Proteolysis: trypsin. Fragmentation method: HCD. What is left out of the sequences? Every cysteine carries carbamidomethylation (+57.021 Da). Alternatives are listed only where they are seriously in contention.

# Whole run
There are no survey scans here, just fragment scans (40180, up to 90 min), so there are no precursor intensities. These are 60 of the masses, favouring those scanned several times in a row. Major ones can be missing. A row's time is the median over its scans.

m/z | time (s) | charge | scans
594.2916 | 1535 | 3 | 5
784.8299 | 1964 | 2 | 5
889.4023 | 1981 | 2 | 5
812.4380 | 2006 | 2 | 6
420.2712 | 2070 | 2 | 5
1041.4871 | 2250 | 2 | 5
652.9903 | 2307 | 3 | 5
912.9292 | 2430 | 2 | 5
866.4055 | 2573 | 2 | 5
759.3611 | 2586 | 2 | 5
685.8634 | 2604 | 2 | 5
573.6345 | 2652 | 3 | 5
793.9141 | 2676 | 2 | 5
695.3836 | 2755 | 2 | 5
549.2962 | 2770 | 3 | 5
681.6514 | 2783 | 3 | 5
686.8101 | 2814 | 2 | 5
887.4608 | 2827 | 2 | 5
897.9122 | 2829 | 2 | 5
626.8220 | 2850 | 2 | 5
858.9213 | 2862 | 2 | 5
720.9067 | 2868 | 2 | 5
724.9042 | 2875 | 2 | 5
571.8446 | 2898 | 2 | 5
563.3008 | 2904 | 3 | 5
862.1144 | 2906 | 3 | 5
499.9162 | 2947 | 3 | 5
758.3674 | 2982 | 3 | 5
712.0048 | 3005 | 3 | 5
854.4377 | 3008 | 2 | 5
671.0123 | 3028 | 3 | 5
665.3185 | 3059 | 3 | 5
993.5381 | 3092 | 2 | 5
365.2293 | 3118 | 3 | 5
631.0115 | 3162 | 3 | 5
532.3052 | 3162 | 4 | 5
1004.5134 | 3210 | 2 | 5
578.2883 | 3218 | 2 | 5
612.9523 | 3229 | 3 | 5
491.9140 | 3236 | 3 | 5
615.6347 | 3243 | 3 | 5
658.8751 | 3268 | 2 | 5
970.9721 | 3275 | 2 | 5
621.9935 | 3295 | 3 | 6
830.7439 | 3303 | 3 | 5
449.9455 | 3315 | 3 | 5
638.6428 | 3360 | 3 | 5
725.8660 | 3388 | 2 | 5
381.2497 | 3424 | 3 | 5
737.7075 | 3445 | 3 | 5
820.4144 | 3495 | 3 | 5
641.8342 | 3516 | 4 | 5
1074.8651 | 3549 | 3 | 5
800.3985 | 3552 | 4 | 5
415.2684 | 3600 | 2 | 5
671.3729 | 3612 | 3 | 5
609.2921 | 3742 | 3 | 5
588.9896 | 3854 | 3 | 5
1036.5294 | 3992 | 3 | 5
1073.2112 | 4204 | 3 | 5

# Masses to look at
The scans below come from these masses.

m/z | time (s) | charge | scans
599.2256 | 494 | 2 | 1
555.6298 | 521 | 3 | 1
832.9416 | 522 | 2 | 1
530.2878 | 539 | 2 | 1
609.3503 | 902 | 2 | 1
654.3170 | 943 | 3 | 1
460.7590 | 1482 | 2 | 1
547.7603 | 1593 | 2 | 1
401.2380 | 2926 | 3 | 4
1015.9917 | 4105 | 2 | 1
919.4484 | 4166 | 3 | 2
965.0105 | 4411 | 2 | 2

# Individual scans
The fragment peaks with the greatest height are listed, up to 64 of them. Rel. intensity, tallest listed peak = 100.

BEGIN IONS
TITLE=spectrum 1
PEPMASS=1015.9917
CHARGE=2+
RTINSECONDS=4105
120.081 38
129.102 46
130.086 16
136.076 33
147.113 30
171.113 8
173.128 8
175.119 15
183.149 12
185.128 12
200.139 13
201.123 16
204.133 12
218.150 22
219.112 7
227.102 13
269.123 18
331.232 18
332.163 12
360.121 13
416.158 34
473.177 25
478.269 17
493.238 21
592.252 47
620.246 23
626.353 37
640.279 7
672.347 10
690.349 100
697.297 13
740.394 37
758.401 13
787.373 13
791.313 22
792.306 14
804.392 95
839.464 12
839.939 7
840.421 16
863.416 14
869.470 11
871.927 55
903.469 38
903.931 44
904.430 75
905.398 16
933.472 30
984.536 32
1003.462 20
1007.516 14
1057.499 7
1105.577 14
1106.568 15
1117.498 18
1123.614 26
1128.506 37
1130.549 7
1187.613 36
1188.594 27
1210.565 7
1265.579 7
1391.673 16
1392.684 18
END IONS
Peak annotations:
| m/z | ion |
|---|---|
| 147.113 | y1 |
| 218.150 | y2 |
| 331.232 | y3 |
| 478.269 | y4 |
| 690.349 | y6 |
| 804.392 | y7 |
| 903.469 | y8 |
| 1187.613 | y11 |
| 1391.673 | y13 |
| 903.931 | y18++ |
| 493.238 | b6 |
| 640.279 | b7 |
| 697.297 | b8 |
| 1128.506 | b12 |
| 129.102 | y1-H2O |
| 130.086 | y1-NH3 |
| 200.139 | y2-H2O |
| 201.123 | y2-NH3 |
| 626.353 | y6-CH4SO |
| 672.347 | y6-H2O |
| 740.394 | y7-CH4SO |
| 787.373 | y7-NH3 |
| 839.464 | y8-CH4SO |
| 1123.614 | y11-CH4SO |
| 871.927 | y18-CH4SO++ |
| 1210.565 | b13-NH3 |
| 269.123 | int PGGG |
| 332.163 | int M[Oxidation]LA |
| 360.121 | int PDM[Oxidation] |
| 416.158 | int PGGGM[Oxidation] |
| 120.081 | imm. F |
| 904.430 | y18++ M+1 |
| 1392.684 | y13 M+1 |
Rank 1: [Gln->pyro-Glu]-QLPGGGM[Oxidation]GFGNLVNPDM[Oxidation]LAK (0.99)

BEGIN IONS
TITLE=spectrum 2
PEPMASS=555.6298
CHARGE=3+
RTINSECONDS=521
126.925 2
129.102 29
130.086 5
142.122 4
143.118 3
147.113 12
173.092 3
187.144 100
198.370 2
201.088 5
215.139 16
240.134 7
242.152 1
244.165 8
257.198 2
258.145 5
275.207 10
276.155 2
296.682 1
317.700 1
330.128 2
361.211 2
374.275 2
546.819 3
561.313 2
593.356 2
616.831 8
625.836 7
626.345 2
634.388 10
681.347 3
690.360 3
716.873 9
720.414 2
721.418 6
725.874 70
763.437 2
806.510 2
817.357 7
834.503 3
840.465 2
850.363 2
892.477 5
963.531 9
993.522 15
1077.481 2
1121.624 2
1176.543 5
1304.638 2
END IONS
Peak annotations:
| m/z | ion |
|---|---|
| 147.113 | y1 |
| 275.207 | y2 |
| 374.275 | y3 |
| 634.388 | y5 |
| 317.700 | y5++ |
| 763.437 | y6 |
| 892.477 | y7 |
| 993.522 | y8 |
| 1121.624 | y9 |
| 561.313 | y9++ |
| 625.836 | y10++ |
| 690.360 | y11++ |
| 725.874 | y12++ |
| 215.139 | b2 |
| 129.102 | y1-H2O |
| 130.086 | y1-NH3 |
| 257.198 | y2-H2O |
| 616.831 | y10-H2O++ |
| 681.347 | y11-H2O++ |
| 716.873 | y12-H2O++ |
| 187.144 | a2 |
| 173.092 | int AE-CO |
| 201.088 | int AE |
| 240.134 | int EK-H2O |
| 258.145 | int EK |
| 330.128 | int AEE |
Rank 1: TIAEEKTEEPYVKK (0.99)

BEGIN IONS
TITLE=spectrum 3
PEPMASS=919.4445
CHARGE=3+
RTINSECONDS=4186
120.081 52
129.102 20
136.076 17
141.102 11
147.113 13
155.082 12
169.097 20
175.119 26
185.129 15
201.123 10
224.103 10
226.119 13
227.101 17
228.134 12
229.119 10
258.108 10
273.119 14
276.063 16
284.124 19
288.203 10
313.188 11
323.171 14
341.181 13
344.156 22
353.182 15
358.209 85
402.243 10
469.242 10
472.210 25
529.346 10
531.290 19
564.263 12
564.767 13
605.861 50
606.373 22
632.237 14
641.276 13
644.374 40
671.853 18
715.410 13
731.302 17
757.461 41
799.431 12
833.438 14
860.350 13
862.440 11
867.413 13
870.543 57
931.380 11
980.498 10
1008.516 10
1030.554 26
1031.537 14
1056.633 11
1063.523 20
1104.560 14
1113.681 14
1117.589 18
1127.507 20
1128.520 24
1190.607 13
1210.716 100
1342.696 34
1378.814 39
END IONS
Peak annotations:
| m/z | ion |
|---|---|
| 175.119 | y1 |
| 288.203 | y2 |
| 402.243 | y3 |
| 531.290 | y4 |
| 644.374 | y5 |
| 757.461 | y6 |
| 870.543 | y7 |
| 1056.633 | y9 |
| 1113.681 | y10 |
| 1210.716 | y11 |
| 605.861 | y11++ |
| 1378.814 | y13 |
| 276.063 | b2 |
| 632.237 | b6 |
| 731.302 | b7 |
| 860.350 | b8 |
| 931.380 | b9 |
| 226.119 | int APG |
| 228.134 | int VGA |
| 258.108 | int GAE |
| 284.124 | int ADP |
| 323.171 | int PAPG |
| 341.181 | int PGSV |
Rank 1: DCVGAEVEATCADPAPGSVILLENLR (0.99)

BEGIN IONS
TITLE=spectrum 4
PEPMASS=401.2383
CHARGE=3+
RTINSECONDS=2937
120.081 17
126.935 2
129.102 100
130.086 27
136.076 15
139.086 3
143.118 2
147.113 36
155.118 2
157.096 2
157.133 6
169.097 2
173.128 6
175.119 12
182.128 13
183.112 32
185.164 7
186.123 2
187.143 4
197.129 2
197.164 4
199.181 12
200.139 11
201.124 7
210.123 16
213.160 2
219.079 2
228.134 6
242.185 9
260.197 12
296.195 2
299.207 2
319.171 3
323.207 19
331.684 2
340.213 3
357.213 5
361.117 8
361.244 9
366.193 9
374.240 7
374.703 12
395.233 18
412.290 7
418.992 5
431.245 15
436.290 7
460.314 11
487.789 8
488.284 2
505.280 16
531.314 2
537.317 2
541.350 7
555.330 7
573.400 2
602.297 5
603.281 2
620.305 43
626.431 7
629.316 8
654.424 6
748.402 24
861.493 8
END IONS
Peak annotations:
| m/z | ion |
|---|---|
| 147.113 | y1 |
| 260.197 | y2 |
| 374.240 | y3 |
| 505.280 | y4 |
| 620.305 | y5 |
| 748.402 | y6 |
| 374.703 | y6++ |
| 861.493 | y7 |
| 431.245 | y7++ |
| 487.789 | y8++ |
| 537.317 | y9++ |
| 228.134 | b2 |
| 129.102 | y1-H2O |
| 130.086 | y1-NH3 |
| 242.185 | y2-H2O |
| 357.213 | y3-NH3 |
| 602.297 | y5-H2O |
| 603.281 | y5-NH3 |
| 366.193 | y6-NH3++ |
| 210.123 | b2-H2O |
| 323.207 | b3-H2O |
| 436.290 | b4-H2O |
| 340.213 | b6-H2O++ |
| 200.139 | a2 |
| 395.233 | prec-H2O+++ |
| 185.164 | int VI-CO |
| 213.160 | int VI |
| 361.117 | int DMN |
Rank 1: QVILKDMNLK (0.99)

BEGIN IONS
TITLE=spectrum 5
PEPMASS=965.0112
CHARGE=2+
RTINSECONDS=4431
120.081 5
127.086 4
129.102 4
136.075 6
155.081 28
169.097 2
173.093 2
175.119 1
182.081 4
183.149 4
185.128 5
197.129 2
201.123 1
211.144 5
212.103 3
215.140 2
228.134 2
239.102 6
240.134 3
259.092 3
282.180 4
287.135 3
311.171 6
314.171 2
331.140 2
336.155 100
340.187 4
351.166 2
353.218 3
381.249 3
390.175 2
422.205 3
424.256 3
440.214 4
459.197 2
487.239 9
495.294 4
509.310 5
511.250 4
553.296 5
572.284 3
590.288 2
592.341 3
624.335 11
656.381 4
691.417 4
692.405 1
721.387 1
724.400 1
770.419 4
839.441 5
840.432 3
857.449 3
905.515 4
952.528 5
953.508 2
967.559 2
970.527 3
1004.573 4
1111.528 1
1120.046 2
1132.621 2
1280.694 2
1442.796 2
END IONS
Peak annotations:
| m/z | ion |
|---|---|
| 182.081 | y1 |
| 239.102 | y2 |
| 336.155 | y3 |
| 185.128 | b2 |
| 314.171 | b3 |
| 553.296 | b6 |
| 624.335 | b7 |
| 721.387 | b8 |
| 905.515 | b10 |
| 1004.573 | b11 |
| 1132.621 | b12 |
| 127.086 | int PG-CO |
| 155.081 | int PG |
| 169.097 | int PA |
| 183.149 | int PL-CO |
| 201.123 | int SI |
| 211.144 | int PL |
| 228.134 | int VQ |
| 240.134 | int PAA |
| 282.180 | int APL |
| 311.171 | int PAAA |
| 353.218 | int AAPL |
| 381.249 | int PLAV |
| 390.175 | int QFN |
| 509.310 | int PLAVQ |
| 656.381 | int PLAVQF |
| 120.081 | imm. F |
| 136.075 | imm. Y |
Rank 1: LAEPAAAPLAVQFNSIPGY (0.99)

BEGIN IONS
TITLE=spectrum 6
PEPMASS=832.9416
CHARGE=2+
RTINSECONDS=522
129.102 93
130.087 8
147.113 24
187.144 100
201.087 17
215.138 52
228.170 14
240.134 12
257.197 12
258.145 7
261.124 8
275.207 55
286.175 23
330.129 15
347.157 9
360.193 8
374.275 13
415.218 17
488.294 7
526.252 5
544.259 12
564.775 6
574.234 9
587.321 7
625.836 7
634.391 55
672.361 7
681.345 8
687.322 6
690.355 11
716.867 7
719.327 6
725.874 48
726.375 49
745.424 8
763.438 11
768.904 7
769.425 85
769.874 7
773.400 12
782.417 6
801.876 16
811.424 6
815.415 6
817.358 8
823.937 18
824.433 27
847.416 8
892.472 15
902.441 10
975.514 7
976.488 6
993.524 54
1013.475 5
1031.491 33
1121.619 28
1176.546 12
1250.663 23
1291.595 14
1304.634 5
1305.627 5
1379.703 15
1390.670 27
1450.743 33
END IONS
The same neutral mass as scan 2, at another charge and at about the same time. Shared peaks include that scan's y5, y6, y7, y8, y9, y10++, y11++ and y12++.
Peak annotations:
| m/z | ion |
|---|---|
| 147.113 | y1 |
| 275.207 | y2 |
| 374.275 | y3 |
| 634.391 | y5 |
| 763.438 | y6 |
| 892.472 | y7 |
| 993.524 | y8 |
| 1121.619 | y9 |
| 1250.663 | y10 |
| 625.836 | y10++ |
| 1379.703 | y11 |
| 690.355 | y11++ |
| 1450.743 | y12 |
| 725.874 | y12++ |
| 782.417 | y13++ |
| 215.138 | b2 |
| 286.175 | b3 |
| 415.218 | b4 |
| 544.259 | b5 |
| 672.361 | b6 |
| 773.400 | b7 |
| 902.441 | b8 |
| 1031.491 | b9 |
| 564.775 | b10++ |
| 1291.595 | b11 |
| 1390.670 | b12 |
| 129.102 | y1-H2O |
| 130.087 | y1-NH3 |
| 257.197 | y2-H2O |
| 745.424 | y6-H2O |
| 975.514 | y8-H2O |
| 976.488 | y8-NH3 |
| 681.345 | y11-H2O++ |
| 716.867 | y12-H2O++ |
| 526.252 | b5-H2O |
| 1013.475 | b9-H2O |
| 687.322 | b12-NH3++ |
| 187.144 | a2 |
| 823.937 | prec-H2O++ |
| 824.433 | prec-NH3++ |
| 201.087 | int AE |
| 228.170 | int VK |
| 240.134 | int EK-H2O |
| 258.145 | int EK |
| 261.124 | int PY |
| 330.129 | int AEE |
| 360.193 | int PYV |
| 726.375 | y12++ M+1 |
Rank 1: TIAEEKTEEPYVKK (0.99)

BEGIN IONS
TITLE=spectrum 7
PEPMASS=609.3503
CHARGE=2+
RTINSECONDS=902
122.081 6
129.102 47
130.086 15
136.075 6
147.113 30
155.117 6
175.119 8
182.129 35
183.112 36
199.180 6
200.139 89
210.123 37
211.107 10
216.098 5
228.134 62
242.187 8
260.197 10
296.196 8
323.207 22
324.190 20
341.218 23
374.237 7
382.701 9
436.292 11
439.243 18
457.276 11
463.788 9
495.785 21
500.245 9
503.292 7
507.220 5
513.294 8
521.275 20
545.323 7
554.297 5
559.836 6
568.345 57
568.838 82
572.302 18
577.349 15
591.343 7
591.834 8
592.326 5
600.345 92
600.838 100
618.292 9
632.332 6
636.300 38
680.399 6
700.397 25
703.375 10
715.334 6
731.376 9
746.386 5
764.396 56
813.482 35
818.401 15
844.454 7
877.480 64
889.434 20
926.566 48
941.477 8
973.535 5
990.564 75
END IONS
Compared with scan 4, this peptide measures about 15.99 Da heavier. Recurring here: scan 4's b2, y1, y2 and y3. Moved by the same mass, divided by the ion's charge: that scan's y4 to 521.275, y5 to 636.300, y6 to 764.396, y6++ to 382.701, y7 to 877.480.
Peak annotations:
| m/z | ion |
|---|---|
| 147.113 | y1 |
| 260.197 | y2 |
| 374.237 | y3 |
| 521.275 | y4 |
| 636.300 | y5 |
| 764.396 | y6 |
| 382.701 | y6++ |
| 877.480 | y7 |
| 439.243 | y7++ |
| 990.564 | y8 |
| 495.785 | y8++ |
| 545.323 | y9++ |
| 228.134 | b2 |
| 341.218 | b3 |
| 844.454 | b7 |
| 129.102 | y1-H2O |
| 130.086 | y1-NH3 |
| 242.187 | y2-H2O |
| 457.276 | y4-CH4SO |
| 572.302 | y5-CH4SO |
| 618.292 | y5-H2O |
| 700.397 | y6-CH4SO |
| 746.386 | y6-H2O |
| 813.482 | y7-CH4SO |
| 926.566 | y8-CH4SO |
| 973.535 | y8-NH3 |
| 463.788 | y8-CH4SO++ |
| 210.123 | b2-H2O |
| 211.107 | b2-NH3 |
| 323.207 | b3-H2O |
| 324.190 | b3-NH3 |
| 436.292 | b4-H2O |
| 680.399 | b6-NH3 |
| 941.477 | b8-NH3 |
| 200.139 | a2 |
| 577.349 | prec-CH4SO++ |
| 600.345 | prec-H2O++ |
| 600.838 | prec-NH3++ |
Rank 1: QVILKDM[Oxidation]NLK (0.99)

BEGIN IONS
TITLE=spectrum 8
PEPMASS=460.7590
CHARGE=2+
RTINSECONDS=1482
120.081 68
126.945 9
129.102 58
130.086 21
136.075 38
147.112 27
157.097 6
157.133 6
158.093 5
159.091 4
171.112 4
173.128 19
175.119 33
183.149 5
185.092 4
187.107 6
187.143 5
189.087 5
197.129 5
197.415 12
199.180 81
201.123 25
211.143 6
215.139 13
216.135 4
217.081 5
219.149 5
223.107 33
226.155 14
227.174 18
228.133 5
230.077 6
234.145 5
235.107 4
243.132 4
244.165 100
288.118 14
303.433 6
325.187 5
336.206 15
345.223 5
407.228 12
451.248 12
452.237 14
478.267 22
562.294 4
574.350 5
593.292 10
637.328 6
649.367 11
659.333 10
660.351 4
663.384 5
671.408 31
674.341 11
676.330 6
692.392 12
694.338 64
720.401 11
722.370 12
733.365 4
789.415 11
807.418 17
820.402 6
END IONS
Peak annotations:
| m/z | ion |
|---|---|
| 147.112 | y1 |
| 244.165 | y2 |
| 407.228 | y3 |
| 478.267 | y4 |
| 593.292 | y5 |
| 694.338 | y6 |
| 807.418 | y7 |
| 227.174 | b2 |
| 129.102 | y1-H2O |
| 130.086 | y1-NH3 |
| 226.155 | y2-H2O |
| 676.330 | y6-H2O |
| 789.415 | y7-H2O |
| 659.333 | b6-H2O |
| 199.180 | a2 |
| 187.143 | int LT-CO |
| 189.087 | int TD-CO |
| 197.129 | int LT-H2O |
| 215.139 | int LT |
| 217.081 | int TD |
| 235.107 | int AY |
| 288.118 | int TDA |
| 136.075 | imm. Y |
Rank 1: LLTDAYPK (0.99)

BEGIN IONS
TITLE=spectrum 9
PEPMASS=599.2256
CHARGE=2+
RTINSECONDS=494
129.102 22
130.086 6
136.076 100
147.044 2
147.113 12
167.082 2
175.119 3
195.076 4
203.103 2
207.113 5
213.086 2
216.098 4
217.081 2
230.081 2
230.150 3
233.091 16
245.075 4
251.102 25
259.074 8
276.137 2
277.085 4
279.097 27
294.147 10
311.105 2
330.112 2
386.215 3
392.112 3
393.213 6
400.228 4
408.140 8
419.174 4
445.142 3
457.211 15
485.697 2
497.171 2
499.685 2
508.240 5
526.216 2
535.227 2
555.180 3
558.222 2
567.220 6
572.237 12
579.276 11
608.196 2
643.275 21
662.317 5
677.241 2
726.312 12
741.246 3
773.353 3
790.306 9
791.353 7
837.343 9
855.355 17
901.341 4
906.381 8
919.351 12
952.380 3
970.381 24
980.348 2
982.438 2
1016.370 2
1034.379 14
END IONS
Peak annotations:
| m/z | ion |
|---|---|
| 147.113 | y1 |
| 294.147 | y2 |
| 457.211 | y3 |
| 572.237 | y4 |
| 643.275 | y5 |
| 790.306 | y6 |
| 919.351 | y7 |
| 1034.379 | y8 |
| 279.097 | b2 |
| 408.140 | b3 |
| 555.180 | b4 |
| 741.246 | b6 |
| 129.102 | y1-H2O |
| 130.086 | y1-NH3 |
| 230.150 | y2-CH4SO |
| 276.137 | y2-H2O |
| 393.213 | y3-CH4SO |
| 508.240 | y4-CH4SO |
| 579.276 | y5-CH4SO |
| 726.312 | y6-CH4SO |
| 855.355 | y7-CH4SO |
| 901.341 | y7-H2O |
| 970.381 | y8-CH4SO |
| 1016.370 | y8-H2O |
| 608.196 | b5-H2O |
| 677.241 | b6-CH4SO |
| 251.102 | a2 |
| 217.081 | int DE-CO |
| 245.075 | int DE |
| 259.074 | int EM[Oxidation]-H2O |
| 277.085 | int EM[Oxidation] |
| 311.105 | int YM[Oxidation] |
| 392.112 | int DEM[Oxidation] |
| 497.171 | int M[Oxidation]ADY |
| 136.076 | imm. Y |
Rank 1: YDEM[Oxidation]ADYM[Oxidation]K (0.99)

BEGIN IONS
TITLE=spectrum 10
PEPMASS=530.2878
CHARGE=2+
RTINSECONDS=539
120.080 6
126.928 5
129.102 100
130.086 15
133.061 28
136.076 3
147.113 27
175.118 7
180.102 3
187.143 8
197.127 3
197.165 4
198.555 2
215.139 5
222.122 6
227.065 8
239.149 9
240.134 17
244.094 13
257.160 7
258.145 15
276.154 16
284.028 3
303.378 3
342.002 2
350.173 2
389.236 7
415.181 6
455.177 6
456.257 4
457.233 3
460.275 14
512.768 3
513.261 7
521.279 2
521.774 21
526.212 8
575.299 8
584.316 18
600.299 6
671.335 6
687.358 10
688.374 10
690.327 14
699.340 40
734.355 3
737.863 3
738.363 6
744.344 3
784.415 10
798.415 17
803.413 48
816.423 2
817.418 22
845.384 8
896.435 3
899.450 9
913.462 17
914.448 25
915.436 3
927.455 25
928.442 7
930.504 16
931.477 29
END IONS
Peak annotations:
| m/z | ion |
|---|---|
| 147.113 | y1 |
| 276.154 | y2 |
| 389.236 | y3 |
| 460.275 | y4 |
| 575.299 | y5 |
| 690.327 | y6 |
| 803.413 | y7 |
| 931.477 | y8 |
| 257.160 | b2 |
| 600.299 | b5 |
| 671.335 | b6 |
| 784.415 | b7 |
| 913.462 | b8 |
| 457.233 | b8++ |
| 129.102 | y1-H2O |
| 130.086 | y1-NH3 |
| 258.145 | y2-H2O |
| 914.448 | y8-NH3 |
| 239.149 | b2-H2O |
| 240.134 | b2-NH3 |
| 896.435 | b8-NH3 |
| 521.279 | prec-H2O++ |
| 521.774 | prec-NH3++ |
| 415.181 | int LDDA |
Rank 1: KQLDDALEK (0.99)

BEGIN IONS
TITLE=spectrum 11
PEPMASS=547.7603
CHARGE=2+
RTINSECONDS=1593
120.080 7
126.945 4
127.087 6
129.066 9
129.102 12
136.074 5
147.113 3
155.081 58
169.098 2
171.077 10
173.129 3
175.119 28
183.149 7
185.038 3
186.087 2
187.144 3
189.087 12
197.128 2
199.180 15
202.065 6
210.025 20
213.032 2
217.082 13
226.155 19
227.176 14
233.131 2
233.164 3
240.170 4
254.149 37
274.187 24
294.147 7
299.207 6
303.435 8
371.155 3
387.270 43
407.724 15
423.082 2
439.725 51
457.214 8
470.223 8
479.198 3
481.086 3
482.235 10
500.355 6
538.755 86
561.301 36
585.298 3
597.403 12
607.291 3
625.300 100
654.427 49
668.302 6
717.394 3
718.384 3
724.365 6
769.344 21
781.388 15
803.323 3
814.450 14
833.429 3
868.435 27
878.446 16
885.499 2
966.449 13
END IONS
Peak annotations:
| m/z | ion |
|---|---|
| 147.113 | y1 |
| 294.147 | y2 |
| 457.214 | y3 |
| 625.300 | y5 |
| 724.365 | y6 |
| 781.388 | y7 |
| 878.446 | y8 |
| 439.725 | y8++ |
| 217.082 | b2 |
| 371.155 | b4 |
| 470.223 | b5 |
| 129.102 | y1-H2O |
| 561.301 | y5-CH4SO |
| 717.394 | y7-CH4SO |
| 407.724 | y8-CH4SO++ |
| 189.087 | a2 |
| 538.755 | prec-H2O++ |
| 254.149 | int PGV |
| 479.198 | int PAYM[Oxidation] |
| 585.298 | int PGVPAY |
| 136.074 | imm. Y |
Rank 1: TDPGVPAYM[Oxidation]K (0.99)

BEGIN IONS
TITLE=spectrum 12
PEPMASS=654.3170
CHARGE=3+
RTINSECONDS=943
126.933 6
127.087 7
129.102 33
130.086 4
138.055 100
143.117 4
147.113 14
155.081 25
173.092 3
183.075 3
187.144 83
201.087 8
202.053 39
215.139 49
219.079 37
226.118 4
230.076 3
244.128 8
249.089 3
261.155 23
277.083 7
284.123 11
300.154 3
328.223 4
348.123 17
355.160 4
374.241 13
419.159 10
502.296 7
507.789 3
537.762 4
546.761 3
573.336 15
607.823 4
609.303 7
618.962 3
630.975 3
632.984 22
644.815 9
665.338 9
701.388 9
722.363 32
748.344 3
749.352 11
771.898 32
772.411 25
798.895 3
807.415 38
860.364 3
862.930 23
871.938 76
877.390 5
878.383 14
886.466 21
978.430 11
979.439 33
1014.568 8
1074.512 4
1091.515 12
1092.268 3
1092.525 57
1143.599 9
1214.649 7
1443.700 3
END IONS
Peak annotations:
| m/z | ion |
|---|---|
| 147.113 | y1 |
| 261.155 | y2 |
| 374.241 | y3 |
| 502.296 | y4 |
| 573.336 | y5 |
| 701.388 | y6 |
| 886.466 | y8 |
| 1014.568 | y9 |
| 507.789 | y9++ |
| 1143.599 | y10 |
| 1214.649 | y11 |
| 607.823 | y11++ |
| 665.338 | y12++ |
| 1443.700 | y13 |
| 722.363 | y13++ |
| 771.898 | y14++ |
| 807.415 | y15++ |
| 871.938 | y16++ |
| 219.079 | b2 |
| 348.123 | b3 |
| 419.159 | b4 |
| 129.102 | y1-H2O |
| 130.086 | y1-NH3 |
| 244.128 | y2-NH3 |
| 798.895 | y15-NH3++ |
| 862.930 | y16-H2O++ |
| 155.081 | b2-CH4SO |
| 284.123 | b3-CH4SO |
| 355.160 | b4-CH4SO |
| 632.984 | prec-CH4SO+++ |
| 173.092 | int EA-CO |
| 183.075 | int EA-H2O |
| 201.087 | int EA |
| 230.076 | int ND |
| 249.089 | int M[Oxidation]E-CO |
| 277.083 | int M[Oxidation]E |
| 300.154 | int EAV |
Rank 1: AM[Oxidation]EAVNDAEKNAQAQINK (0.99)
Looks chimeric with: TILTEEQNETK, charge 2, m/z 653.33; its peaks: b2 215.139, b3 328.223, y6 748.344, y7 877.390, y8 978.430, y9 1091.515

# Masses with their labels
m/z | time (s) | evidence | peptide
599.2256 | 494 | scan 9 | YDEM[Oxidation]ADYM[Oxidation]K
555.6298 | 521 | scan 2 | TIAEEKTEEPYVKK
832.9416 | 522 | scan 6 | TIAEEKTEEPYVKK
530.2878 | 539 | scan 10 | KQLDDALEK
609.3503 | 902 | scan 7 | QVILKDM[Oxidation]NLK
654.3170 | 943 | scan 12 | AM[Oxidation]EAVNDAEKNAQAQINK
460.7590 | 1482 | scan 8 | LLTDAYPK
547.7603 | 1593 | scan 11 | TDPGVPAYM[Oxidation]K
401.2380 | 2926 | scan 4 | QVILKDMNLK
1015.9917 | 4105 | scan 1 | [Gln->pyro-Glu]-QLPGGGM[Oxidation]GFGNLVNPDM[Oxidation]LAK
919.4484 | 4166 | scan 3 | DCVGAEVEATCADPAPGSVILLENLR
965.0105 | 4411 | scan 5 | LAEPAAAPLAVQFNSIPGY